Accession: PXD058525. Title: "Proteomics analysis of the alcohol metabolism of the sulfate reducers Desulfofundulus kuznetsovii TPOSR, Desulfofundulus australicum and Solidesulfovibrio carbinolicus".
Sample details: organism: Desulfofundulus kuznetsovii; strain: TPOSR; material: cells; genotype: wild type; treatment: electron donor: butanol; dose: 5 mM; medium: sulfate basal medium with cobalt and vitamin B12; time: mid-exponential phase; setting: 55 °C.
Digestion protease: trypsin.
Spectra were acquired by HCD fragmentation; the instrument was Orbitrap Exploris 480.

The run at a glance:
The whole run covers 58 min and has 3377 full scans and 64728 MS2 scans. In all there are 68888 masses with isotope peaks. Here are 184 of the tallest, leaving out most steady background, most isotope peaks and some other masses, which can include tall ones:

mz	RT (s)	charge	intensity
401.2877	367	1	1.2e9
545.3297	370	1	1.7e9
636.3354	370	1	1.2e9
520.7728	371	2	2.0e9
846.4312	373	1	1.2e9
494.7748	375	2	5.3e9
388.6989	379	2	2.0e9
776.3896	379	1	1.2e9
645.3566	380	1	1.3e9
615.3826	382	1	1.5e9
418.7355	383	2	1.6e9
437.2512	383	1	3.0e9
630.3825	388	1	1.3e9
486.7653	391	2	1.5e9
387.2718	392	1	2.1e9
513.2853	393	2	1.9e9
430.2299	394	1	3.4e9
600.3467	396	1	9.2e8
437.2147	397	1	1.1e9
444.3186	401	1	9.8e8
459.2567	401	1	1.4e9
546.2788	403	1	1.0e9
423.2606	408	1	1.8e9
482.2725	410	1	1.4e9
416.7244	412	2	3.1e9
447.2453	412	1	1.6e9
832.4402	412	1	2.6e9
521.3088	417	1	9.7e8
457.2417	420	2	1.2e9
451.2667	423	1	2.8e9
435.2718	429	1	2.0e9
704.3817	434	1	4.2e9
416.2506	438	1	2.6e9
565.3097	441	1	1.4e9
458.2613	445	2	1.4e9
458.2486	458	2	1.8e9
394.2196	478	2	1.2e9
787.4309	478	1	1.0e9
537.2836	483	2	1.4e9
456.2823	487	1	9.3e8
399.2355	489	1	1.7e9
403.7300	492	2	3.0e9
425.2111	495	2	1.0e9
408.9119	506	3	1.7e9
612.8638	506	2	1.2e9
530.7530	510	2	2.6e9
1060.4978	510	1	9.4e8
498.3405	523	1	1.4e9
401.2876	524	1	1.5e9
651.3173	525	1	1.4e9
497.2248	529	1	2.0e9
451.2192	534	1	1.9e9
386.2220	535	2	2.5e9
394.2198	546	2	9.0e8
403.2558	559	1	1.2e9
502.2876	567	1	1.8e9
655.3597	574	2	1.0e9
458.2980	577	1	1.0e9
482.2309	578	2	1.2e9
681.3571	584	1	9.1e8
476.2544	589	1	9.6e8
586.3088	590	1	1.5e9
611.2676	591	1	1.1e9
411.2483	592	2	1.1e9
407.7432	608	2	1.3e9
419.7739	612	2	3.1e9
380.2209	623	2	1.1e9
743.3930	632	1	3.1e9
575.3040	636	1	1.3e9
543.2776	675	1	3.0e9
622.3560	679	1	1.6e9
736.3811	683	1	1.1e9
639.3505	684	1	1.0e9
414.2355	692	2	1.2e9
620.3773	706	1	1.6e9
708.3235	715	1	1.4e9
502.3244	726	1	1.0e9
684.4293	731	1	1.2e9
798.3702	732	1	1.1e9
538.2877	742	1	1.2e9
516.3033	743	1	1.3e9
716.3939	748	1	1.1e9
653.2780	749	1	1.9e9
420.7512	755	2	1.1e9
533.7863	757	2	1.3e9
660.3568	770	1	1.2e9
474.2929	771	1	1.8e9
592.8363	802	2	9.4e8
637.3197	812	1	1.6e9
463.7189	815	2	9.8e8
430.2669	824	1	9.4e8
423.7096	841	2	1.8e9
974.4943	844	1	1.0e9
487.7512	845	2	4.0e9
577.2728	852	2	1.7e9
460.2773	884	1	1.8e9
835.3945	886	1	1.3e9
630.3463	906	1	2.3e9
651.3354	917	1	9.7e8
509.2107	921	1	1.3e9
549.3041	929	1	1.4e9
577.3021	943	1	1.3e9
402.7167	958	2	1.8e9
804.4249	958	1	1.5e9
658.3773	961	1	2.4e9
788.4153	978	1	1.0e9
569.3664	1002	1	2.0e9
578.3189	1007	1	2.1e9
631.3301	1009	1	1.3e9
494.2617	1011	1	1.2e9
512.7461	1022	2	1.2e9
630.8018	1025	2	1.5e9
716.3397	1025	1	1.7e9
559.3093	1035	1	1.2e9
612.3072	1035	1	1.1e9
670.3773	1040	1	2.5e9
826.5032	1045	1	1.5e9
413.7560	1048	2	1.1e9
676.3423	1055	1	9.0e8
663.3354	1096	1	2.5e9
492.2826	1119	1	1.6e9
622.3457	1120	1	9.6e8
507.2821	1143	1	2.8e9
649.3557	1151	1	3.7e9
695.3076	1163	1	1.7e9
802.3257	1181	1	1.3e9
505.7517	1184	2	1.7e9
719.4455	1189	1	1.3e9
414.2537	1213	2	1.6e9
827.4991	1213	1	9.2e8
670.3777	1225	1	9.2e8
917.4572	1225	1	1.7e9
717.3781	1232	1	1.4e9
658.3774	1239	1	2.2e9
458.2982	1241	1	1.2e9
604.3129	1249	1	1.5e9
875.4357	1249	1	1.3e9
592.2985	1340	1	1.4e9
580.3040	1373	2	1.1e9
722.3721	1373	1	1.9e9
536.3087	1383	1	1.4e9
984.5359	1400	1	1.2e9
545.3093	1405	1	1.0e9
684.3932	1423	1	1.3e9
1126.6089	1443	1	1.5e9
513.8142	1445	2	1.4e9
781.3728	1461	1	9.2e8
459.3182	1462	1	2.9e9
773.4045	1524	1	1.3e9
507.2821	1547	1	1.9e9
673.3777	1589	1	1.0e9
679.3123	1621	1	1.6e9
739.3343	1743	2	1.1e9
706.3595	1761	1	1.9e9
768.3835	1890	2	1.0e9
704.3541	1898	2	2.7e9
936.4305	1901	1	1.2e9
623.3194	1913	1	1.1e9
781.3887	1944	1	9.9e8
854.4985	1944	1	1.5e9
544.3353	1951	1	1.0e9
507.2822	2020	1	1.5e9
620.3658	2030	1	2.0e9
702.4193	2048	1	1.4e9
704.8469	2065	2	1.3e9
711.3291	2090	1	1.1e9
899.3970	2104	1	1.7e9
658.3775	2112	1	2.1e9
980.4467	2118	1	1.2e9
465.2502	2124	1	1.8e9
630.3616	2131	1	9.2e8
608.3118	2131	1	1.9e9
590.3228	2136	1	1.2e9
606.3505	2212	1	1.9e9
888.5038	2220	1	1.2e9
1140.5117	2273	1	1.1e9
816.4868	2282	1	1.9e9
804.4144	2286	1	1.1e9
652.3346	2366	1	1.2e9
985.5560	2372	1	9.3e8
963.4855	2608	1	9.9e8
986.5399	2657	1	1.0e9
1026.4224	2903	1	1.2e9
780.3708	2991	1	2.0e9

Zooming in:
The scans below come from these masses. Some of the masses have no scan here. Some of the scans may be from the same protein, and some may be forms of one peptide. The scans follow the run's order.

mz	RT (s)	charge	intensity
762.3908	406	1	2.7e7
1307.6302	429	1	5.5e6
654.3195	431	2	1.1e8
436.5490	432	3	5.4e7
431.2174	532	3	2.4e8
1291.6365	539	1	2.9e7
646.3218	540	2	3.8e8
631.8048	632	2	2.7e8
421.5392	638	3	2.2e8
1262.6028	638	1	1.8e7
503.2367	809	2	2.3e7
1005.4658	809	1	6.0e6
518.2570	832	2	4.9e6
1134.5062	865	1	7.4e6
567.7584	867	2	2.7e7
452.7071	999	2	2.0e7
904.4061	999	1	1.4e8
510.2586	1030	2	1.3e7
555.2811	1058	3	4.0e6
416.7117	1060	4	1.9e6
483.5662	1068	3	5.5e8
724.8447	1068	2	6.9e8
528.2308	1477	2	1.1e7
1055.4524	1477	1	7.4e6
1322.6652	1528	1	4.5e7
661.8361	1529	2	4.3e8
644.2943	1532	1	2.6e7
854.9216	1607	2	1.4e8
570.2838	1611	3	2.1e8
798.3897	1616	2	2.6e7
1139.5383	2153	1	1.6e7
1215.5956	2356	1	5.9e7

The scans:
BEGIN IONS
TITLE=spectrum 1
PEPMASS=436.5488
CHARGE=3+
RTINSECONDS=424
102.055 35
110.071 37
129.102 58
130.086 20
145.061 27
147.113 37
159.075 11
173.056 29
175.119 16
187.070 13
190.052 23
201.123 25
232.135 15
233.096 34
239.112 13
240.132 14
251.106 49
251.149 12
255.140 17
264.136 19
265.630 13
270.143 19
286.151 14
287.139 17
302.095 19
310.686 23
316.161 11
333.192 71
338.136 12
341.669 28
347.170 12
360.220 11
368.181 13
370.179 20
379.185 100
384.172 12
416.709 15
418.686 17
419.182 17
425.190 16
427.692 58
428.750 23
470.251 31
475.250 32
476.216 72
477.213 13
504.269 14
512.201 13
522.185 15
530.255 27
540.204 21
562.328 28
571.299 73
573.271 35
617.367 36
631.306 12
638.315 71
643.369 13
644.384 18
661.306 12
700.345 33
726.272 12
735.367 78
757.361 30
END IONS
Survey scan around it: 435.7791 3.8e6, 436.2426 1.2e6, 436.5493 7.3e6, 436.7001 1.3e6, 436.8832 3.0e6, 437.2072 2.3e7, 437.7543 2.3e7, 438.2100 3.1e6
Plausible peptides:
1) M(ox)KAEPPYDNVK | almost certain
Protein: Dissimilatory sulfite reductase alpha subunit (SAMN02745219_00872, A0A1M6D9M2, Desulfofundulus thermosubterraneus)
What each peak is: 147.113 y1, 360.220 y3, 475.250 y4, 638.315 y5, 735.367 y6, 368.181 y6 2+, 416.709 y7 2+, 347.170 b3, 476.216 b4, 573.271 b5, 287.139 b5 2+, 129.102 y1-H2O, 130.086 y1-NH3, 102.055 Imm-E

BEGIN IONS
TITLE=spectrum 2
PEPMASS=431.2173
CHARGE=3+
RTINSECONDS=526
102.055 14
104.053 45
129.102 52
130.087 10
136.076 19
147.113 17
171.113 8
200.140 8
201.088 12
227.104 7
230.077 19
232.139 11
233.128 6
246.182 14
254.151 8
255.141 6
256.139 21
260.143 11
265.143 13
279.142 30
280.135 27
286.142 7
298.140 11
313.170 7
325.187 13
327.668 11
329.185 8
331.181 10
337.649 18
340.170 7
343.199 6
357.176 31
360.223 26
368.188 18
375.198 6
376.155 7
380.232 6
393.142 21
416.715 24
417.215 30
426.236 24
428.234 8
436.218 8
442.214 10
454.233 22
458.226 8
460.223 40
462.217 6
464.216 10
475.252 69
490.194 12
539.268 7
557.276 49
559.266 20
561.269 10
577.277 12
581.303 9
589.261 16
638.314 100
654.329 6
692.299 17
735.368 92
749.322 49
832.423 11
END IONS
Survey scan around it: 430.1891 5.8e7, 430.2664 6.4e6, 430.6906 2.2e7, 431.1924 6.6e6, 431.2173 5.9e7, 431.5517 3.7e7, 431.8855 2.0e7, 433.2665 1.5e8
Against scan 1, the neutral mass is about 15.99 Da lighter. Shared peaks include that scan's y1, y3, y4, y5, y6, y6 2+ and y7 2+. Shifted by that mass, divided by the ion's charge: scan 1's b3 to 331.181, b4 to 460.223, b5 to 557.276, b5 2+ to 279.142.
Plausible peptides:
1) MKAEPPYDNVK | almost certain
Protein: Dissimilatory sulfite reductase alpha subunit (SAMN02745219_00872, A0A1M6D9M2, Desulfofundulus thermosubterraneus)
What each peak is: 147.113 y1, 246.182 y2, 360.223 y3, 475.252 y4, 638.314 y5, 735.368 y6, 368.188 y6 2+, 832.423 y7, 416.715 y7 2+, 260.143 b2, 331.181 b3, 460.223 b4, 557.276 b5, 279.142 b5 2+, 654.329 b6, 327.668 b6 2+, 129.102 y1-H2O, 130.087 y1-NH3, 343.199 y3-NH3, 458.226 y4-NH3, 313.170 b3-H2O, 442.214 b4-H2O, 539.268 b5-H2O, 200.140 int KA, 201.088 int AE, 227.104 int EP, 230.077 int DN, 298.140 int AEP, 329.185 int KAE, 393.142 int YDN, 426.236 int KAEP, 490.194 int PYDN, 589.261 int PYDNV, 102.055 Imm-E, 104.053 Imm-M, 136.076 Imm-Y

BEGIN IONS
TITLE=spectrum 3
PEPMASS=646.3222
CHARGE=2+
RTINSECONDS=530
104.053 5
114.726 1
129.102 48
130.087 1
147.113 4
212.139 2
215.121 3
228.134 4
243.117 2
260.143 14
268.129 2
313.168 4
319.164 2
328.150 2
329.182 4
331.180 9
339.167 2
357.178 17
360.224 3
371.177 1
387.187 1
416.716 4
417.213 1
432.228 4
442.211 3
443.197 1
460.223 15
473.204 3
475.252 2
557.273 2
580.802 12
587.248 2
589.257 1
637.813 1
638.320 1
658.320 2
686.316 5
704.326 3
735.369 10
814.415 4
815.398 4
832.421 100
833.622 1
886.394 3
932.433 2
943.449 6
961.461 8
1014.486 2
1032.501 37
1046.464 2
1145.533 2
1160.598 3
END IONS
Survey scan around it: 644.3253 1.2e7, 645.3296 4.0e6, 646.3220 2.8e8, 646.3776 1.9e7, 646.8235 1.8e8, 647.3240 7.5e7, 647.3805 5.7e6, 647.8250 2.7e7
The same neutral mass as scan 2, in a different charge state and at about the same time. Shared peaks include that scan's b5, y1, y3, y4, y5, y6, y7 and y7 2+.
Plausible peptides:
1) MKAEPPYDNVK | almost certain
Protein: Dissimilatory sulfite reductase alpha subunit (SAMN02745219_00872, A0A1M6D9M2, Desulfofundulus thermosubterraneus)
What each peak is: 147.113 y1, 360.224 y3, 475.252 y4, 638.320 y5, 735.369 y6, 832.421 y7, 416.716 y7 2+, 961.461 y8, 1032.501 y9, 1160.598 y10, 580.802 y10 2+, 260.143 b2, 331.180 b3, 460.223 b4, 557.273 b5, 1046.464 b9, 1145.533 b10, 129.102 y1-H2O, 130.087 y1-NH3, 814.415 y7-H2O, 815.398 y7-NH3, 943.449 y8-H2O, 1014.486 y9-H2O, 243.117 b2-NH3, 313.168 b3-H2O, 442.211 b4-H2O, 443.197 b4-NH3, 432.228 a4, 637.813 precursor-NH3 2+, 329.182 int KAE, 473.204 int PPYD, 587.248 int PPYDN, 686.316 int PPYDNV, 104.053 Imm-M

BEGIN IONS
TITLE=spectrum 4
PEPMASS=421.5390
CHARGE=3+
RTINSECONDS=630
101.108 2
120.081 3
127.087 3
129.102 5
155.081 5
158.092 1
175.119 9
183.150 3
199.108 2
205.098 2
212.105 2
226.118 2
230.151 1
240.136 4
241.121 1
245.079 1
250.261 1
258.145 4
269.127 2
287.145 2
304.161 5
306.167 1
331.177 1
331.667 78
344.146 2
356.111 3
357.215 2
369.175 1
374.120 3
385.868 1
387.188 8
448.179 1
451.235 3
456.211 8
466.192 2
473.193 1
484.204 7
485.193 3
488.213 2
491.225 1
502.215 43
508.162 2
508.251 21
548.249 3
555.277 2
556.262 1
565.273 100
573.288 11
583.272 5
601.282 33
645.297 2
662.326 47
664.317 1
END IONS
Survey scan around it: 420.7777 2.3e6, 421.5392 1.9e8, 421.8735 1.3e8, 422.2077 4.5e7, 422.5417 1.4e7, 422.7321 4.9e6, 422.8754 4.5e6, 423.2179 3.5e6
Plausible peptides:
1) KEEDVPGGFER | almost certain
Protein: Dissimilatory sulfite reductase alpha subunit (SAMN02745219_00872, A0A1M6D9M2, Desulfofundulus thermosubterraneus)
What each peak is: 175.119 y1, 304.161 y2, 451.235 y3, 226.118 y3 2+, 508.251 y4, 565.273 y5, 662.326 y6, 331.667 y6 2+, 258.145 b2, 387.188 b3, 502.215 b4, 601.282 b5, 158.092 y1-NH3, 491.225 y4-NH3, 548.249 y5-NH3, 645.297 y6-NH3, 240.136 b2-H2O, 241.121 b2-NH3, 369.175 b3-H2O, 484.204 b4-H2O, 485.193 b4-NH3, 583.272 b5-H2O, 101.108 a1, 230.151 a2, 573.288 a5, 127.087 int PG-CO, 155.081 int PG, 205.098 int GF, 212.105 int PGG, 245.079 int ED, 344.146 int EDV, 356.111 int EED-H2O, 374.120 int EED, 488.213 int PGGFE, 120.081 Imm-F

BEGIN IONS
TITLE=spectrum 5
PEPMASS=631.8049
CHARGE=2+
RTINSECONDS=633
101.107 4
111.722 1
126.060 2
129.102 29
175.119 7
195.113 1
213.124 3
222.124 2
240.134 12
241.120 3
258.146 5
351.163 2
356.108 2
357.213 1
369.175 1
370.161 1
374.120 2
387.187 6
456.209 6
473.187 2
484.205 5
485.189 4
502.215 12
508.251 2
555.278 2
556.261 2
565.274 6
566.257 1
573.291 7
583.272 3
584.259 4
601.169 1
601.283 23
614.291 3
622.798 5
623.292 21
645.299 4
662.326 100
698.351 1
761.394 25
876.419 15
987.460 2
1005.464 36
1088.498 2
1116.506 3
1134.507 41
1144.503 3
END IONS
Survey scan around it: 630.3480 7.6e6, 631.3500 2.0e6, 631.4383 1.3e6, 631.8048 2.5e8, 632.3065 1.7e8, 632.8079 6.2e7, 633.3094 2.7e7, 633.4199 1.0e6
Same neutral mass as scan 4, in a different charge state and at about the same time. The peaks in common include scan 4's b2, b3, b4, b5, y1, y4, y5 and y6.
Plausible peptides:
1) KEEDVPGGFER | almost certain
Protein: Dissimilatory sulfite reductase alpha subunit (SAMN02745219_00872, A0A1M6D9M2, Desulfofundulus thermosubterraneus)
What each peak is: 175.119 y1, 508.251 y4, 565.274 y5, 662.326 y6, 761.394 y7, 876.419 y8, 1005.464 y9, 1134.507 y10, 258.146 b2, 387.187 b3, 502.215 b4, 601.283 b5, 1088.498 b10, 645.299 y6-NH3, 987.460 y9-H2O, 1116.506 y10-H2O, 240.134 b2-H2O, 241.120 b2-NH3, 369.175 b3-H2O, 370.161 b3-NH3, 484.205 b4-H2O, 485.189 b4-NH3, 583.272 b5-H2O, 584.259 b5-NH3, 101.107 a1, 573.291 a5, 622.798 precursor-H2O 2+, 623.292 precursor-NH3 2+, 356.108 int EED-H2O, 374.120 int EED, 473.187 int EEDV

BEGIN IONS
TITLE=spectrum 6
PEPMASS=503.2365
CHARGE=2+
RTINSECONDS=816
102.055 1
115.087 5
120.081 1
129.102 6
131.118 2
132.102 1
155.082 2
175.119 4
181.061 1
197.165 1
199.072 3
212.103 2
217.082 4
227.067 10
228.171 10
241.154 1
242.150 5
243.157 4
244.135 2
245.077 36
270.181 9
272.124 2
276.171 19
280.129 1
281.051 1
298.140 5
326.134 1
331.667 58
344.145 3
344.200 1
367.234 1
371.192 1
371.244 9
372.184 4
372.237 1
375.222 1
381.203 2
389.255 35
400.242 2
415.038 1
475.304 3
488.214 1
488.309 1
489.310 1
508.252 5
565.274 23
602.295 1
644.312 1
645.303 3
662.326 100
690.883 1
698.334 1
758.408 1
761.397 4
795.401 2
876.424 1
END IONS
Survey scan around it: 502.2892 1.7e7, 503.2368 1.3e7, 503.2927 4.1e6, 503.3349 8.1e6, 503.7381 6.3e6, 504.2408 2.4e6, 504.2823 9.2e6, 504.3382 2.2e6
Compared with scan 4, the neutral mass is about 257.14 Da lighter. Recurring here: that scan's y1, y4, y5, y6 and y6 2+. Shifted by that mass: scan 4's b4 to 245.077 (b2 here), b5 to 344.145 (b3 here).
Plausible peptides:
1) EDVPGGFER | almost certain
Protein: Dissimilatory sulfite reductase alpha subunit (SAMN02745219_00872, A0A1M6D9M2, Desulfofundulus thermosubterraneus)
What each peak is: 175.119 y1, 508.252 y4, 565.274 y5, 662.326 y6, 331.667 y6 2+, 761.397 y7, 381.203 y7 2+, 876.424 y8, 245.077 b2, 344.145 b3, 644.312 y6-H2O, 645.303 y6-NH3, 227.067 b2-H2O, 326.134 b3-H2O, 102.055 a1, 217.082 a2, 155.082 int PG, 212.103 int PGG, 488.214 int PGGFE, 120.081 Imm-F

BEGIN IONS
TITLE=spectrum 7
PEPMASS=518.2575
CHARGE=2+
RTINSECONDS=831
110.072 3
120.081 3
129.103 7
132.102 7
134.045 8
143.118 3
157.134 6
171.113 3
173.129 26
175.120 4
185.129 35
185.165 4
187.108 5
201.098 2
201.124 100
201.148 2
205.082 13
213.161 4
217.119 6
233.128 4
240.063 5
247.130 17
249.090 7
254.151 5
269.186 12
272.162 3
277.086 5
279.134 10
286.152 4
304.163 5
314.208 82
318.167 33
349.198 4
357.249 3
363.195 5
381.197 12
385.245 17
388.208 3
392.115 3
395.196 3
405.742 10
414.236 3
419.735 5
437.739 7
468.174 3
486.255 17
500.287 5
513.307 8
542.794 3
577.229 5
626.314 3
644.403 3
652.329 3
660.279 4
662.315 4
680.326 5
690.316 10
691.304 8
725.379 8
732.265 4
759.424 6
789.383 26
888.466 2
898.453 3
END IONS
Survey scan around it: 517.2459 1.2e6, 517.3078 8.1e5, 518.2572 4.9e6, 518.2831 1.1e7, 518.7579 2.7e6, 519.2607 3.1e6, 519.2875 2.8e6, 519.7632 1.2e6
Plausible peptides:
1) M(ox)EDGKLVID | highly likely
Protein: Dissimilatory sulfite reductase alpha subunit (SAMN02745219_00872, A0A1M6D9M2, Desulfofundulus thermosubterraneus)
What each peak is: 134.045 y1, 247.130 y2, 644.403 y6, 759.424 y7, 888.466 y8, 277.086 b2, 392.115 b3, 577.229 b5, 690.316 b6, 789.383 b7, 395.196 b7 2+, 626.314 b6-CH4SO, 249.090 a2, 662.315 a6, 486.255 precursor-CH4SO 2+

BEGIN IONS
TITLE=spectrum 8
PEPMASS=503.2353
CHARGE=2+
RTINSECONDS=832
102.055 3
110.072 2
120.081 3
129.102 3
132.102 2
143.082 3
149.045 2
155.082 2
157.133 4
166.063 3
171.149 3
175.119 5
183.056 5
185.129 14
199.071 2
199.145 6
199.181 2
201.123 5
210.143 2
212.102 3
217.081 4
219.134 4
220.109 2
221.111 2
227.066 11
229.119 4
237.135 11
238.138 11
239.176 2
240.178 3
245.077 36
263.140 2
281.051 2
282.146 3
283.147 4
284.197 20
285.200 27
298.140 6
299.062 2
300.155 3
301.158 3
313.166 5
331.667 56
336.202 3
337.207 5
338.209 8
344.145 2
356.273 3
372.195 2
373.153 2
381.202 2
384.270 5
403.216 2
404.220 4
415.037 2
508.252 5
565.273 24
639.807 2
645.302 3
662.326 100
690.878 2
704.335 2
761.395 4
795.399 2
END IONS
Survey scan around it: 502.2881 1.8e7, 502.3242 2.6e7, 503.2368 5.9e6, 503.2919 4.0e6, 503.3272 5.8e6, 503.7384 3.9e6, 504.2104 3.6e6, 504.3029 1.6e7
Same precursor as scan 6 and at about the same time. Shared peaks include that scan's b3, y1, y4, y5, y6, y6 2+, y7 and y7 2+.
Plausible peptides:
1) EDVPGGFER | almost certain
Protein: Dissimilatory sulfite reductase alpha subunit (SAMN02745219_00872, A0A1M6D9M2, Desulfofundulus thermosubterraneus)
What each peak is: 175.119 y1, 508.252 y4, 565.273 y5, 662.326 y6, 331.667 y6 2+, 761.395 y7, 381.202 y7 2+, 245.077 b2, 344.145 b3, 645.302 y6-NH3, 372.195 y7-H2O 2+, 227.066 b2-H2O, 102.055 a1, 217.081 a2, 155.082 int PG, 212.102 int PGG, 120.081 Imm-F

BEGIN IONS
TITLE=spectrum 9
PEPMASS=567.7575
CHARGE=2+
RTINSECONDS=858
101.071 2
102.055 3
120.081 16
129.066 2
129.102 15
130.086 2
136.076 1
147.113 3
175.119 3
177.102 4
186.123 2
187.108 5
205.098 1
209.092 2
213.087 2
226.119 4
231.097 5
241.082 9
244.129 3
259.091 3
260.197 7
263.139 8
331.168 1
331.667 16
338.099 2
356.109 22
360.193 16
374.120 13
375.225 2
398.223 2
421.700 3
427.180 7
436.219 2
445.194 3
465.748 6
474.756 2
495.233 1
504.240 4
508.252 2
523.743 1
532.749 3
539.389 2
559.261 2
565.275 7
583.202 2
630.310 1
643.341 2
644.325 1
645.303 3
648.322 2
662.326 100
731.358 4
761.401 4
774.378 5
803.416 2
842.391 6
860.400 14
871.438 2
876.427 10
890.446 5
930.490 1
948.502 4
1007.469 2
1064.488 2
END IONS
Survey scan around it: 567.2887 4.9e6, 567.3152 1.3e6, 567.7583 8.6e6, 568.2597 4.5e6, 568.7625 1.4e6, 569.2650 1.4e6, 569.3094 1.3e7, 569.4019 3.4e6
Against scan 4, the neutral mass is about 128.09 Da lighter. Shared peaks include scan 4's y1, y4, y5, y6 and y6 2+. Shifted by that mass: that scan's b3 to 259.091 (b2 here), b4 to 374.120 (b3 here).
Plausible peptides:
1) EEDVPGGFER | highly likely
Protein: Dissimilatory sulfite reductase alpha subunit (SAMN02745219_00872, A0A1M6D9M2, Desulfofundulus thermosubterraneus)
What each peak is: 175.119 y1, 508.252 y4, 565.275 y5, 662.326 y6, 331.667 y6 2+, 761.401 y7, 876.427 y8, 259.091 b2, 374.120 b3, 645.303 y6-NH3, 241.082 b2-H2O, 356.109 b3-H2O, 102.055 a1, 231.097 a2, 177.102 int GF-CO, 205.098 int GF, 120.081 Imm-F

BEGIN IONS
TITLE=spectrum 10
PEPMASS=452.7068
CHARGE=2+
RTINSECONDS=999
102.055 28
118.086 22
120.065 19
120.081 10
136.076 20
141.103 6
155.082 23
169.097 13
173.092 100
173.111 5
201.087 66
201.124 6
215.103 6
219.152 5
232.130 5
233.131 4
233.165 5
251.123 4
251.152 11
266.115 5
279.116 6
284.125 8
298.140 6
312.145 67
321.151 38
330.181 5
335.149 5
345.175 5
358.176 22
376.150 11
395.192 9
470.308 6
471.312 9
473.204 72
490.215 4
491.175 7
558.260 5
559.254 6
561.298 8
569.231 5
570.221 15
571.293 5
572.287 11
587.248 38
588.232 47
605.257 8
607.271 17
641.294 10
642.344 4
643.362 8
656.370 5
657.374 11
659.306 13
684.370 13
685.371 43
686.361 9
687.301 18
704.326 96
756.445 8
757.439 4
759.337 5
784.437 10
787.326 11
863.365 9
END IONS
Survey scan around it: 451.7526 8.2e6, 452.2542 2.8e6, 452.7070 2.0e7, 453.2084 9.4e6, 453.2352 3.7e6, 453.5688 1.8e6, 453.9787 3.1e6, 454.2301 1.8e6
Plausible peptides:
1) AEPPYDNV | almost certain
Protein: Dissimilatory sulfite reductase alpha subunit (SAMN02745219_00872, A0A1M6D9M2, Desulfofundulus thermosubterraneus)
What each peak is: 118.086 y1, 232.130 y2, 607.271 y5, 704.326 y6, 201.087 b2, 298.140 b3, 395.192 b4, 558.260 b5, 787.326 b7, 215.103 y2-NH3, 687.301 y6-NH3, 173.092 a2, 759.337 a7, 358.176 int PPY, 376.150 int PYD, 473.204 int PPYD, 587.248 int PPYDN, 102.055 Imm-E, 136.076 Imm-Y

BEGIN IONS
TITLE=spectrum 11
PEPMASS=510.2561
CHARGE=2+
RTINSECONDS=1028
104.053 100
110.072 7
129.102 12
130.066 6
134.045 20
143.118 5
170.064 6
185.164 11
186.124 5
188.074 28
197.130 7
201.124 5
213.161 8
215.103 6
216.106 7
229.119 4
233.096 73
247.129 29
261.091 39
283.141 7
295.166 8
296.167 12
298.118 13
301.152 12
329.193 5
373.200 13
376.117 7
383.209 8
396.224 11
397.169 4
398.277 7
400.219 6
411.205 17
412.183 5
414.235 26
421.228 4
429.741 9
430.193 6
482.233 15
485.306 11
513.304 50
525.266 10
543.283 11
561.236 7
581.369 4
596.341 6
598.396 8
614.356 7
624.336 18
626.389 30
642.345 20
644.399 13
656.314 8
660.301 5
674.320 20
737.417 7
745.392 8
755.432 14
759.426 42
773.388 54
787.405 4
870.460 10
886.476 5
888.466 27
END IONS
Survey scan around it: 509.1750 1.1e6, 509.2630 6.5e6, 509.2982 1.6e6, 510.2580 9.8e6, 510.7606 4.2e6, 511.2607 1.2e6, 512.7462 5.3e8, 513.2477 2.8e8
Against scan 7, the neutral mass is about 16.00 Da lighter. Recurring here: scan 7's y1, y2, y6, y7 and y8. Moved by the same mass: that scan's b2 to 261.091, b3 to 376.117, b5 to 561.236, b6 to 674.320, b7 to 773.388.
Plausible peptides:
1) MEDGKLVID | almost certain
Protein: Dissimilatory sulfite reductase alpha subunit (SAMN02745219_00872, A0A1M6D9M2, Desulfofundulus thermosubterraneus)
What each peak is: 134.045 y1, 247.129 y2, 644.399 y6, 759.426 y7, 888.466 y8, 261.091 b2, 376.117 b3, 561.236 b5, 674.320 b6, 773.388 b7, 886.476 b8, 229.119 y2-H2O, 626.389 y6-H2O, 870.460 y8-H2O, 656.314 b6-H2O, 233.096 a2, 745.392 a7, 185.164 int LV-CO, 186.124 int GK, 213.161 int LV, 301.152 int DGK, 398.277 int GKLV, 414.235 int DGKL, 430.193 int EDGK, 104.053 Imm-M

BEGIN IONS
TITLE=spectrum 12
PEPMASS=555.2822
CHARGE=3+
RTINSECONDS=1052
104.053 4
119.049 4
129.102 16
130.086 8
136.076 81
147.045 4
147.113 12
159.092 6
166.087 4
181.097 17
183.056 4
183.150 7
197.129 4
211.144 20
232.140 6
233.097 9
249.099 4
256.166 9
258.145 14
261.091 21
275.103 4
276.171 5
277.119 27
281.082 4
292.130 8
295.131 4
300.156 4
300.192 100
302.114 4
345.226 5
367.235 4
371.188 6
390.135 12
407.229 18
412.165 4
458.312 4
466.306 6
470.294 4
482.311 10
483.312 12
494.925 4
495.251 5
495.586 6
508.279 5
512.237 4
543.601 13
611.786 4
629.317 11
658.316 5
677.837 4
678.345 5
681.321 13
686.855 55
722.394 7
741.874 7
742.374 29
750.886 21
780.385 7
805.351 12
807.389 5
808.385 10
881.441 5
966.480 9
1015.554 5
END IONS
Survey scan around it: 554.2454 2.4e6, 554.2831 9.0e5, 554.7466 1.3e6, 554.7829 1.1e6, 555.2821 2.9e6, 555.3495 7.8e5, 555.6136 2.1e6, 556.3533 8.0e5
Plausible peptides:
1) YQDELHRPAFPYK | almost certain
Protein: Dissimilatory sulfite reductase alpha subunit (SAMN02745219_00872, A0A1M6D9M2, Desulfofundulus thermosubterraneus)
What each peak is: 147.113 y1, 407.229 y3, 722.394 y6, 1015.554 y8, 508.279 y8 2+, 686.855 y11 2+, 750.886 y12 2+, 292.130 b2, 677.837 b11 2+, 129.102 y1-H2O, 130.086 y1-NH3, 678.345 y11-NH3 2+, 741.874 y12-H2O 2+, 742.374 y12-NH3 2+, 275.103 b2-NH3, 390.135 b3-NH3, 136.076 Imm-Y

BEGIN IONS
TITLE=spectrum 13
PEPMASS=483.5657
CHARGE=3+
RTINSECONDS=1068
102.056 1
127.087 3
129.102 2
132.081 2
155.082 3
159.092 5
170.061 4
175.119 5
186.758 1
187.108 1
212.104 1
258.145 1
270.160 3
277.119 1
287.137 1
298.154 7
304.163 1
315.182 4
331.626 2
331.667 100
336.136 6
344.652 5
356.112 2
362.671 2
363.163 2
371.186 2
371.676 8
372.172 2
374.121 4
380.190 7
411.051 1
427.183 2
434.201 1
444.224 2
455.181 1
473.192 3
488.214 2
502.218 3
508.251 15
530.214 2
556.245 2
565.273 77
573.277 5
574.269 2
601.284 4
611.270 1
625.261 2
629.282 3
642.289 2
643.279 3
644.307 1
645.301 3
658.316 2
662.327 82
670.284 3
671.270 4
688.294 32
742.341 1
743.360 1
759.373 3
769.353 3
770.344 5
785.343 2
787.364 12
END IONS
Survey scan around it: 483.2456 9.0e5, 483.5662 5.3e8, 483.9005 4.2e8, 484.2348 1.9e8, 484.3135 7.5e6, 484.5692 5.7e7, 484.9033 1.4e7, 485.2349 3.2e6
Relative to scan 5, the neutral mass is about 186.08 Da heavier. Recurring here: scan 5's y1, y4, y5 and y6. Moved by the same mass: scan 5's b2 to 444.224 (b3 here), b4 to 688.294 (b5 here), b5 to 787.364 (b6 here).
Plausible peptides:
1) WKEEDVPGGFER | almost certain
Protein: Dissimilatory sulfite reductase alpha subunit (SAMN02745219_00872, A0A1M6D9M2, Desulfofundulus thermosubterraneus)
What each peak is: 175.119 y1, 304.163 y2, 508.251 y4, 565.273 y5, 662.327 y6, 331.667 y6 2+, 315.182 b2, 444.224 b3, 287.137 b4 2+, 688.294 b5, 344.652 b5 2+, 787.364 b6, 434.201 y3-NH3, 645.301 y6-NH3, 298.154 b2-NH3, 556.245 b4-NH3, 670.284 b5-H2O, 671.270 b5-NH3, 336.136 b5-NH3 2+, 769.353 b6-H2O, 770.344 b6-NH3, 629.282 b11-NH3 2+, 127.087 int PG-CO, 155.082 int PG, 212.104 int PGG, 258.145 int KE, 277.119 int FE, 356.112 int EED-H2O, 374.121 int EED, 488.214 int PGGFE, 502.218 int KEED, 102.056 Imm-E, 159.092 Imm-W

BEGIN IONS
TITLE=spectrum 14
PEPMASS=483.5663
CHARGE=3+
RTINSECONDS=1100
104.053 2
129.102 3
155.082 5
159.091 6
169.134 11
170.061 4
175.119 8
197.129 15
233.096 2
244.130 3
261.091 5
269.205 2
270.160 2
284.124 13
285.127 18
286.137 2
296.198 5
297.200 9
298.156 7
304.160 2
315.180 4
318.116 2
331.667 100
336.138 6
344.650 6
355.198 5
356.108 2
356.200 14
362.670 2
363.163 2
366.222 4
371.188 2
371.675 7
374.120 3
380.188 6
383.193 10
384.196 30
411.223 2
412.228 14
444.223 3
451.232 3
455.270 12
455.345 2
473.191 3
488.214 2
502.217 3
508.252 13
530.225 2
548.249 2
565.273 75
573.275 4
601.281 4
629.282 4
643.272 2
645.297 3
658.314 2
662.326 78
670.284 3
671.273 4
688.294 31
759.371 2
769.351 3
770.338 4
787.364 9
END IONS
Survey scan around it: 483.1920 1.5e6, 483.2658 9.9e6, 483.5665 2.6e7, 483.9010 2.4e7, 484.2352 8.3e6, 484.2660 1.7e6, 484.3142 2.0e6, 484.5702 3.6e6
The same precursor as scan 13. Recurring here: scan 13's b5 2+, b6, y1, y2, y4, y5, y6 and y6 2+.
Plausible peptides:
1) WKEEDVPGGFER | almost certain
Protein: Dissimilatory sulfite reductase alpha subunit (SAMN02745219_00872, A0A1M6D9M2, Desulfofundulus thermosubterraneus)
What each peak is: 175.119 y1, 304.160 y2, 451.232 y3, 508.252 y4, 565.273 y5, 662.326 y6, 331.667 y6 2+, 315.180 b2, 444.223 b3, 573.275 b4, 688.294 b5, 344.650 b5 2+, 787.364 b6, 548.249 y5-NH3, 645.297 y6-NH3, 298.156 b2-NH3, 670.284 b5-H2O, 671.273 b5-NH3, 336.138 b5-NH3 2+, 769.351 b6-H2O, 770.338 b6-NH3, 629.282 b11-NH3 2+, 759.371 a6, 155.082 int PG, 169.134 int VP-CO, 197.129 int VP, 356.108 int EED-H2O, 374.120 int EED, 473.191 int EEDV, 488.214 int PGGFE, 502.217 int KEED, 159.091 Imm-W

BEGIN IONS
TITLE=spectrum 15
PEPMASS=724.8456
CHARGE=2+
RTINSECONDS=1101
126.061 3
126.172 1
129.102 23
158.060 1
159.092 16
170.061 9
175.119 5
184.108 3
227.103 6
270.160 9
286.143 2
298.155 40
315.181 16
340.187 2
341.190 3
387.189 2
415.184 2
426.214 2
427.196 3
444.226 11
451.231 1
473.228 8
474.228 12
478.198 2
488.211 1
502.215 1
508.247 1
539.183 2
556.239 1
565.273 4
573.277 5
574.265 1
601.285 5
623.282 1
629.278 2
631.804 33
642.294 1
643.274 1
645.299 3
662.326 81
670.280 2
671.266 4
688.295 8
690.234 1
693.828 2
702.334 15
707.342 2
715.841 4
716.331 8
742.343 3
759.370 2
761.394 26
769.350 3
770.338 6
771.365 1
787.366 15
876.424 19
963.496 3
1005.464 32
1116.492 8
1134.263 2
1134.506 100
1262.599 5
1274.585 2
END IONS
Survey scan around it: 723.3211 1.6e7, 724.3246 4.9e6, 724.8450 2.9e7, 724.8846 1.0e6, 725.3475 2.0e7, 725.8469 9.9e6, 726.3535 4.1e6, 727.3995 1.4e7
Same neutral mass as scan 14, at another charge and at about the same time. Shared peaks include that scan's b3, b5, b6, y1, y3, y4, y5 and y6.
Plausible peptides:
1) WKEEDVPGGFER | almost certain
Protein: Dissimilatory sulfite reductase alpha subunit (SAMN02745219_00872, A0A1M6D9M2, Desulfofundulus thermosubterraneus)
What each peak is: 175.119 y1, 451.231 y3, 508.247 y4, 565.273 y5, 662.326 y6, 761.394 y7, 876.424 y8, 1005.464 y9, 1134.506 y10, 1262.599 y11, 631.804 y11 2+, 315.181 b2, 444.226 b3, 688.295 b5, 787.366 b6, 1274.585 b11, 645.299 y6-NH3, 1116.492 y10-H2O, 298.155 b2-NH3, 426.214 b3-H2O, 427.196 b3-NH3, 556.239 b4-NH3, 670.280 b5-H2O, 671.266 b5-NH3, 769.350 b6-H2O, 770.338 b6-NH3, 629.278 b11-NH3 2+, 759.370 a6, 715.841 precursor-H2O 2+, 716.331 precursor-NH3 2+, 387.189 int KEE, 488.211 int PGGFE, 502.215 int KEED, 159.092 Imm-W

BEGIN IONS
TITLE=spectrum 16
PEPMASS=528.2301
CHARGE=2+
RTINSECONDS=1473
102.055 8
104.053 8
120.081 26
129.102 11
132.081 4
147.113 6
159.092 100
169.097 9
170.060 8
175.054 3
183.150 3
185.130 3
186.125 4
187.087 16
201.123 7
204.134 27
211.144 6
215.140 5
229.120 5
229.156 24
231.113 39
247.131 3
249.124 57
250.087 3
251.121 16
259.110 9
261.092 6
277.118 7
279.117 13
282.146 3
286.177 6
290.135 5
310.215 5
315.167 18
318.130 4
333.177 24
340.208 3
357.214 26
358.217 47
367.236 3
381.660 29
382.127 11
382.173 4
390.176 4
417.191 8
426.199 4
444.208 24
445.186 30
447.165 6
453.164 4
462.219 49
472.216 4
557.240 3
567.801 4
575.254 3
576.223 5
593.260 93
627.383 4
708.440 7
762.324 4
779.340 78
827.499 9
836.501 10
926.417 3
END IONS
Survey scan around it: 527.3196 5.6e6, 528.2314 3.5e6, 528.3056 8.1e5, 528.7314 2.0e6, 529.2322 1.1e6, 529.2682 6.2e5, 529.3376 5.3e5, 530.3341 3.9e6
Plausible peptides:
1) EFWMEEGK | almost certain
Protein: Dissimilatory sulfite reductase alpha subunit (SAMN02745219_00872, A0A1M6D9M2, Desulfofundulus thermosubterraneus)
What each peak is: 147.113 y1, 204.134 y2, 333.177 y3, 462.219 y4, 593.260 y5, 779.340 y6, 390.176 y6 2+, 926.417 y7, 277.118 b2, 129.102 y1-H2O, 186.125 y2-H2O, 315.167 y3-H2O, 444.208 y4-H2O, 575.254 y5-H2O, 381.660 y6-NH3 2+, 259.110 b2-H2O, 445.186 b3-H2O, 576.223 b4-H2O, 102.055 a1, 249.124 a2, 261.092 int ME, 290.135 int WM-CO, 318.130 int WM, 104.053 Imm-M, 120.081 Imm-F, 159.092 Imm-W

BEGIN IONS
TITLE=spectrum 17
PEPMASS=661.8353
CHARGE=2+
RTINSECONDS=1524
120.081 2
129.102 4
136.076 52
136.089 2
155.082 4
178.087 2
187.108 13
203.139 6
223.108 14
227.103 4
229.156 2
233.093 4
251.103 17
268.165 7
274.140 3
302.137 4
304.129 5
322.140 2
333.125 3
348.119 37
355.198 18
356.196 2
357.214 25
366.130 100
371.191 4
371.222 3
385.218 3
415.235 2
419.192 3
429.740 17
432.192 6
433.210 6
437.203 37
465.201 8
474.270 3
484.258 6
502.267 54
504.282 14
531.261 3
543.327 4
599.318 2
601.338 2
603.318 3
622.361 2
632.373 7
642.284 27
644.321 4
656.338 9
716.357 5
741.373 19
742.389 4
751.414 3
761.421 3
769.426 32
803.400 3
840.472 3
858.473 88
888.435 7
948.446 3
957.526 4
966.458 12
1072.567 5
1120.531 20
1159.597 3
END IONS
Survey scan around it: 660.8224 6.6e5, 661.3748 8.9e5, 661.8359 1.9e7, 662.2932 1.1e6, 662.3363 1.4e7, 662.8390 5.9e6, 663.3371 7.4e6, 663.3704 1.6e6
Plausible peptides:
1) YSDVPEKFPGIA | almost certain
Protein: Dissimilatory sulfite reductase alpha subunit (SAMN02745219_00872, A0A1M6D9M2, Desulfofundulus thermosubterraneus)
What each peak is: 203.139 y2, 357.214 y4, 504.282 y5, 632.373 y6, 761.421 y7, 858.473 y8, 429.740 y8 2+, 1072.567 y10, 1159.597 y11, 251.103 b2, 366.130 b3, 465.201 b4, 966.458 b8, 1120.531 b10, 233.093 b2-H2O, 348.119 b3-H2O, 948.446 b8-H2O, 223.108 a2, 437.203 a4, 155.082 int PG, 227.103 int PE, 268.165 int PGI, 302.137 int SDV, 355.198 int PEK, 415.235 int FPGI, 502.267 int PEKF, 599.318 int PEKFP, 656.338 int PEKFPG, 120.081 Imm-F, 136.076 Imm-Y

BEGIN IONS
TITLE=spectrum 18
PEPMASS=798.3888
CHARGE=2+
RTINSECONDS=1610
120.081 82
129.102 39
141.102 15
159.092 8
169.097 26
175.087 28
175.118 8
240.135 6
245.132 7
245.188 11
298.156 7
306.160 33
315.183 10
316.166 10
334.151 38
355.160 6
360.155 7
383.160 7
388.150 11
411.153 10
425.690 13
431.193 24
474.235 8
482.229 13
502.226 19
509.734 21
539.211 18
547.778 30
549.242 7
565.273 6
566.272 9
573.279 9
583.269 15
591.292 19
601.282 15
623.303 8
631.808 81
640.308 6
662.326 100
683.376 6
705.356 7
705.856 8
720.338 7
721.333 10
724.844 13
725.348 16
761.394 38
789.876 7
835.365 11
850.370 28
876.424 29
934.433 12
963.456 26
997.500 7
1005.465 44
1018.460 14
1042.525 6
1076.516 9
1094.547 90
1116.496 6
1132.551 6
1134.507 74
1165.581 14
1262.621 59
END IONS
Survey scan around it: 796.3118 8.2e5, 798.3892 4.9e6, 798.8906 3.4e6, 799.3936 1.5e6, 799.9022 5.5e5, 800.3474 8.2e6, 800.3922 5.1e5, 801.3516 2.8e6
Relative to scan 14, this peptide measures about 147.09 Da heavier. Recurring here: scan 14's y1, y5 and y6. Shifted by that mass: scan 14's b5 to 835.365 (b6 here), b6 to 934.433 (b7 here).
Plausible peptides:
1) FWKEEDVPGGFER | highly likely
Protein: Dissimilatory sulfite reductase alpha subunit (SAMN02745219_00872, A0A1M6D9M2, Desulfofundulus thermosubterraneus)
What each peak is: 175.118 y1, 565.273 y5, 662.326 y6, 761.394 y7, 876.424 y8, 1005.465 y9, 1134.507 y10, 631.808 y11 2+, 724.844 y12 2+, 334.151 b2, 591.292 b4, 720.338 b5, 835.365 b6, 934.433 b7, 1116.496 y10-H2O, 573.279 b4-H2O, 306.160 a2, 789.876 precursor-NH3 2+, 315.183 int WK, 120.081 Imm-F, 159.092 Imm-W, 725.348 y12 2+ 13C

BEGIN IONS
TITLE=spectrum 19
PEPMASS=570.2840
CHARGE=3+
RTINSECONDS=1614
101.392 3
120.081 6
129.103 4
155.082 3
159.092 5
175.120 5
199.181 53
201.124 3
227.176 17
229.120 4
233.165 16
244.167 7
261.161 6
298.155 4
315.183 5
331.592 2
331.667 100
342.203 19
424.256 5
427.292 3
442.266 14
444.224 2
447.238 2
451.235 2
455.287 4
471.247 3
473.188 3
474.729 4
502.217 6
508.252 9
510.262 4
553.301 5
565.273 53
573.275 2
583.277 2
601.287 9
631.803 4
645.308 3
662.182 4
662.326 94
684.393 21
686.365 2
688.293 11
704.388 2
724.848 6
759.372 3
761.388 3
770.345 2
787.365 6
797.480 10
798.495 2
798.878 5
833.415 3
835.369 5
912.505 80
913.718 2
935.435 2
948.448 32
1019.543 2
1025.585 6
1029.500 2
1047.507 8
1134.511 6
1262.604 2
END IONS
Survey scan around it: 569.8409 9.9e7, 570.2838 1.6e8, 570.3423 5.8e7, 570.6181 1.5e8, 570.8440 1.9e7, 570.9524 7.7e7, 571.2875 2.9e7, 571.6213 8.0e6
Compared with scan 18, the neutral mass is about 113.07 Da heavier. Shared peaks include that scan's y1, y5, y6, y7, y10, y11 2+ and y12 2+. Moved by the same mass: scan 18's b5 to 833.415 (b6 here), b6 to 948.448 (b7 here), b7 to 1047.507 (b8 here).
Plausible peptides:
1) IFWKEEDVPGGFER | almost certain
Protein: Dissimilatory sulfite reductase alpha subunit (SAMN02745219_00872, A0A1M6D9M2, Desulfofundulus thermosubterraneus)
What each peak is: 175.120 y1, 451.235 y3, 508.252 y4, 565.273 y5, 662.326 y6, 331.667 y6 2+, 761.388 y7, 1134.511 y10, 1262.604 y11, 631.803 y11 2+, 724.848 y12 2+, 261.161 b2, 447.238 b3, 704.388 b5, 833.415 b6, 948.448 b7, 474.729 b7 2+, 1047.507 b8, 601.287 b10 2+, 645.308 y6-NH3, 686.365 b5-H2O, 1029.500 b8-H2O, 233.165 a2, 155.082 int PG, 315.183 int WK, 444.224 int WKE, 473.188 int EEDV, 502.217 int KEED, 120.081 Imm-F, 159.092 Imm-W

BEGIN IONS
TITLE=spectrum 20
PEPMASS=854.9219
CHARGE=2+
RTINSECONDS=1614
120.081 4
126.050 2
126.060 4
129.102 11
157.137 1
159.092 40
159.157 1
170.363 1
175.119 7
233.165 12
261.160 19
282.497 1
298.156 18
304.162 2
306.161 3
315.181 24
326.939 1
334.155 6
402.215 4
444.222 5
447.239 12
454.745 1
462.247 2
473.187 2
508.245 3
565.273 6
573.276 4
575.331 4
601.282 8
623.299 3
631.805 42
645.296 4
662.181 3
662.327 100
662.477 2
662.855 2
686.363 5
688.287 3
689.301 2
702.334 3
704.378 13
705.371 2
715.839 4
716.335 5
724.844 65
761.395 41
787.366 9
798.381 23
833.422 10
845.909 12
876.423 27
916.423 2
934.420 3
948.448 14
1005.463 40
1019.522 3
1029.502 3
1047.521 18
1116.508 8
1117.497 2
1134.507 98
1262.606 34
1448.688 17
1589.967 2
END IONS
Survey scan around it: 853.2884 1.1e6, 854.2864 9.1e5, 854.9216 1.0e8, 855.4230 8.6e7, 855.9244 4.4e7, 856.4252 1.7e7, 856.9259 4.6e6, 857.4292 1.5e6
Same neutral mass as scan 19, at another charge and at about the same time. Recurring here: scan 19's y1, y5, y6, y7, y10, y11, y11 2+ and y12 2+.
Plausible peptides:
1) IFWKEEDVPGGFER | almost certain
Protein: Dissimilatory sulfite reductase alpha subunit (SAMN02745219_00872, A0A1M6D9M2, Desulfofundulus thermosubterraneus)
What each peak is: 175.119 y1, 304.162 y2, 565.273 y5, 662.327 y6, 761.395 y7, 876.423 y8, 1005.463 y9, 1134.507 y10, 1262.606 y11, 631.805 y11 2+, 1448.688 y12, 724.844 y12 2+, 798.381 y13 2+, 261.160 b2, 447.239 b3, 575.331 b4, 704.378 b5, 833.422 b6, 948.448 b7, 1047.521 b8, 645.296 y6-NH3, 715.839 y12-H2O 2+, 716.335 y12-NH3 2+, 686.363 b5-H2O, 1029.502 b8-H2O, 233.165 a2, 1019.522 a8, 845.909 precursor-H2O 2+, 306.161 int FW-CO, 315.181 int WK, 334.155 int FW, 444.222 int WKE, 462.247 int FWK, 473.187 int EEDV, 120.081 Imm-F, 159.092 Imm-W

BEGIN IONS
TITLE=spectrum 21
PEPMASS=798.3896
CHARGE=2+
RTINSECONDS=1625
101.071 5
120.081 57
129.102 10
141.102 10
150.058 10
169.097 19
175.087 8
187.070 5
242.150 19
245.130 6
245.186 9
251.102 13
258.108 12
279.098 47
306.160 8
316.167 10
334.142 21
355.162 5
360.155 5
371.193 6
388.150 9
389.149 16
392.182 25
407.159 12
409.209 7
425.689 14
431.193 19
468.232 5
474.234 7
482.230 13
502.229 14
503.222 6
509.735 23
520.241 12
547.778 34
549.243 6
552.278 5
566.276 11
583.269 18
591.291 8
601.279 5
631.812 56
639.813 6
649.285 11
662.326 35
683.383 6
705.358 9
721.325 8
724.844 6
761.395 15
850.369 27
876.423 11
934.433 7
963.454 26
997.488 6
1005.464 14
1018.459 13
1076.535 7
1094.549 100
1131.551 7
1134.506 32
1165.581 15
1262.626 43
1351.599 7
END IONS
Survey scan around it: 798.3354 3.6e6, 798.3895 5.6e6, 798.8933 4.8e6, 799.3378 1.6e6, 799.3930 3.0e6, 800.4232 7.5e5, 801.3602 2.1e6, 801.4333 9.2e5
The same precursor as scan 18 and at about the same time. Shared peaks include that scan's b4, b7, y6, y7, y8, y9, y10 and y12 2+.
Plausible peptides:
1) FWKEEDVPGGFER | highly likely
Protein: Dissimilatory sulfite reductase alpha subunit (SAMN02745219_00872, A0A1M6D9M2, Desulfofundulus thermosubterraneus)
What each peak is: 662.326 y6, 761.395 y7, 876.423 y8, 1005.464 y9, 1134.506 y10, 724.844 y12 2+, 591.291 b4, 934.433 b7, 306.160 a2, 334.142 int GFE, 120.081 Imm-F

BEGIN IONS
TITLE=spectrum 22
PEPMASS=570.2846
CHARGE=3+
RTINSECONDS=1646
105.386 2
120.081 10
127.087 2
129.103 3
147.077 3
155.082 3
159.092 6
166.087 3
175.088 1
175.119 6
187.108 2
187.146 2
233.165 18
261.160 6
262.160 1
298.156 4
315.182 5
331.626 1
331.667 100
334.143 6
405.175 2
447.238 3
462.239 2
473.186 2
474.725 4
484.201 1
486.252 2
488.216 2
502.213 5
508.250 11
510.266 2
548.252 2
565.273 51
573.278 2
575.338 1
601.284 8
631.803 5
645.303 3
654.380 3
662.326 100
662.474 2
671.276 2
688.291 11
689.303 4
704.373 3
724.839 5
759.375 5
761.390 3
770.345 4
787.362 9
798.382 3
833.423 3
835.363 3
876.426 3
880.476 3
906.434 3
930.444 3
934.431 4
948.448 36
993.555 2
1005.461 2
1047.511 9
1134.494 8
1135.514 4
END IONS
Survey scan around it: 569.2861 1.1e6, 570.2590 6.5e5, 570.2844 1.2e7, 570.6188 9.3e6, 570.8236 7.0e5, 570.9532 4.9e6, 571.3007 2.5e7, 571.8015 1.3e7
The same precursor as scan 19. The peaks in common include that scan's y4, y5, y6, y6 2+, y7, y10, y11 2+ and y12 2+.
Plausible peptides:
1) IFWKEEDVPGGFER | almost certain
Protein: Dissimilatory sulfite reductase alpha subunit (SAMN02745219_00872, A0A1M6D9M2, Desulfofundulus thermosubterraneus)
What each peak is: 175.119 y1, 508.250 y4, 565.273 y5, 662.326 y6, 331.667 y6 2+, 761.390 y7, 876.426 y8, 1005.461 y9, 1134.494 y10, 631.803 y11 2+, 724.839 y12 2+, 798.382 y13 2+, 261.160 b2, 447.238 b3, 575.338 b4, 704.373 b5, 833.423 b6, 948.448 b7, 474.725 b7 2+, 1047.511 b8, 548.252 y5-NH3, 645.303 y6-NH3, 930.444 b7-H2O, 233.165 a2, 127.087 int PG-CO, 155.082 int PG, 315.182 int WK, 473.186 int EEDV, 488.216 int PGGFE, 502.213 int KEED, 120.081 Imm-F, 159.092 Imm-W

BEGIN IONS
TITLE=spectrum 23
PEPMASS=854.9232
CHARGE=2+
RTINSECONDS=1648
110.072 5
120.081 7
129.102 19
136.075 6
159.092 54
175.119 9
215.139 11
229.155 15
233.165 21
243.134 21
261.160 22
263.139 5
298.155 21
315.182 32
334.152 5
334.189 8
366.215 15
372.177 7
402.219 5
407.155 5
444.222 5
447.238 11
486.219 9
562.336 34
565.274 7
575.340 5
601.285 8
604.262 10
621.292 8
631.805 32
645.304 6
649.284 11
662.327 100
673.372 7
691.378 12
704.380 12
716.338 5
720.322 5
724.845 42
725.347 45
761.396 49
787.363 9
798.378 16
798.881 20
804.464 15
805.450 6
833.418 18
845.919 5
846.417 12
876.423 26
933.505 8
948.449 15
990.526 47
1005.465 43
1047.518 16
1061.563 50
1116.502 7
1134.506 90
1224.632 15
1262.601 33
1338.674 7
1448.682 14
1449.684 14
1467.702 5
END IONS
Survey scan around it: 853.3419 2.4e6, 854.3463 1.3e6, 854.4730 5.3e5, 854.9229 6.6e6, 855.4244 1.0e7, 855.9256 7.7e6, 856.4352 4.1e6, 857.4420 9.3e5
Same neutral mass as scan 22, at another charge and at about the same time. Recurring here: scan 22's y6, y7, y8, y9, y10, y11 2+, y12 2+ and y13 2+.
Plausible peptides:
1) IFWKEEDVPGGFER | almost certain
Protein: Dissimilatory sulfite reductase alpha subunit (SAMN02745219_00872, A0A1M6D9M2, Desulfofundulus thermosubterraneus)
What each peak is: 175.119 y1, 565.274 y5, 662.327 y6, 761.396 y7, 876.423 y8, 1005.465 y9, 1134.506 y10, 1262.601 y11, 631.805 y11 2+, 1448.682 y12, 724.845 y12 2+, 798.378 y13 2+, 261.160 b2, 447.238 b3, 575.340 b4, 704.380 b5, 833.418 b6, 948.449 b7, 1047.518 b8, 645.304 y6-NH3, 1116.502 y10-H2O, 716.338 y12-NH3 2+, 621.292 b11-NH3 2+, 233.165 a2, 845.919 precursor-H2O 2+, 315.182 int WK, 444.222 int WKE, 120.081 Imm-F, 159.092 Imm-W, 725.347 y12 2+ 13C, 798.881 y13 2+ 13C, 1449.684 y12 13C

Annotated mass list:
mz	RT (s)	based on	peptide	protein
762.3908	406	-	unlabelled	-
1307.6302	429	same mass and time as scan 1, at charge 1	M(ox)KAEPPYDNVK	Dissimilatory sulfite reductase alpha subunit (A0A1M6D9M2)
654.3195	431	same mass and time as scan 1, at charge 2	M(ox)KAEPPYDNVK	Dissimilatory sulfite reductase alpha subunit (A0A1M6D9M2)
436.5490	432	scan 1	M(ox)KAEPPYDNVK	Dissimilatory sulfite reductase alpha subunit (A0A1M6D9M2)
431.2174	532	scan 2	MKAEPPYDNVK	Dissimilatory sulfite reductase alpha subunit (A0A1M6D9M2)
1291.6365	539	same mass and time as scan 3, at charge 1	MKAEPPYDNVK	Dissimilatory sulfite reductase alpha subunit (A0A1M6D9M2)
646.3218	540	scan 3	MKAEPPYDNVK	Dissimilatory sulfite reductase alpha subunit (A0A1M6D9M2)
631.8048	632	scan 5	KEEDVPGGFER	Dissimilatory sulfite reductase alpha subunit (A0A1M6D9M2)
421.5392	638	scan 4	KEEDVPGGFER	Dissimilatory sulfite reductase alpha subunit (A0A1M6D9M2)
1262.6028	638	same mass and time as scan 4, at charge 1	KEEDVPGGFER	Dissimilatory sulfite reductase alpha subunit (A0A1M6D9M2)
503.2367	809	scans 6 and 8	EDVPGGFER	Dissimilatory sulfite reductase alpha subunit (A0A1M6D9M2)
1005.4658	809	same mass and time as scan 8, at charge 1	EDVPGGFER	Dissimilatory sulfite reductase alpha subunit (A0A1M6D9M2)
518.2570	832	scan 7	M(ox)EDGKLVID	Dissimilatory sulfite reductase alpha subunit (A0A1M6D9M2)
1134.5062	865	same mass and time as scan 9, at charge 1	EEDVPGGFER	Dissimilatory sulfite reductase alpha subunit (A0A1M6D9M2)
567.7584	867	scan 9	EEDVPGGFER	Dissimilatory sulfite reductase alpha subunit (A0A1M6D9M2)
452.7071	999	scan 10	AEPPYDNV	Dissimilatory sulfite reductase alpha subunit (A0A1M6D9M2)
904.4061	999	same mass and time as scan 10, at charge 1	AEPPYDNV	Dissimilatory sulfite reductase alpha subunit (A0A1M6D9M2)
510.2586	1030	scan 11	MEDGKLVID	Dissimilatory sulfite reductase alpha subunit (A0A1M6D9M2)
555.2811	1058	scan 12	YQDELHRPAFPYK	Dissimilatory sulfite reductase alpha subunit (A0A1M6D9M2)
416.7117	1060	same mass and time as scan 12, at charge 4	YQDELHRPAFPYK	Dissimilatory sulfite reductase alpha subunit (A0A1M6D9M2)
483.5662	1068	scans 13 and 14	WKEEDVPGGFER	Dissimilatory sulfite reductase alpha subunit (A0A1M6D9M2)
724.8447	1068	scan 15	WKEEDVPGGFER	Dissimilatory sulfite reductase alpha subunit (A0A1M6D9M2)
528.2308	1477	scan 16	EFWMEEGK	Dissimilatory sulfite reductase alpha subunit (A0A1M6D9M2)
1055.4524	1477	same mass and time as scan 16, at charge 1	EFWMEEGK	Dissimilatory sulfite reductase alpha subunit (A0A1M6D9M2)
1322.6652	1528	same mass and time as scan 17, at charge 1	YSDVPEKFPGIA	Dissimilatory sulfite reductase alpha subunit (A0A1M6D9M2)
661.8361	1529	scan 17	YSDVPEKFPGIA	Dissimilatory sulfite reductase alpha subunit (A0A1M6D9M2)
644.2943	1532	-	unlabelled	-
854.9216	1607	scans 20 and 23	IFWKEEDVPGGFER	Dissimilatory sulfite reductase alpha subunit (A0A1M6D9M2)
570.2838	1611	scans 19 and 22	IFWKEEDVPGGFER	Dissimilatory sulfite reductase alpha subunit (A0A1M6D9M2)
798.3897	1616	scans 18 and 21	FWKEEDVPGGFER	Dissimilatory sulfite reductase alpha subunit (A0A1M6D9M2)
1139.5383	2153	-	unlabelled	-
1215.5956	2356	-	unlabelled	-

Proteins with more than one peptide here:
- Scans 1, 2, 3, 4, 5, 6, 7, 8, 9, 10, 11, 12, 13, 14, 15, 16, 17, 18, 19, 20, 21, 22 and 23: 12 peptides of Dissimilatory sulfite reductase alpha subunit (SAMN02745219_00872, A0A1M6D9M2, Desulfofundulus thermosubterraneus). These scans cover residues 118-129, 235-247, 325-333, 383-393, 401-408 and 447-460 of its 471 residues.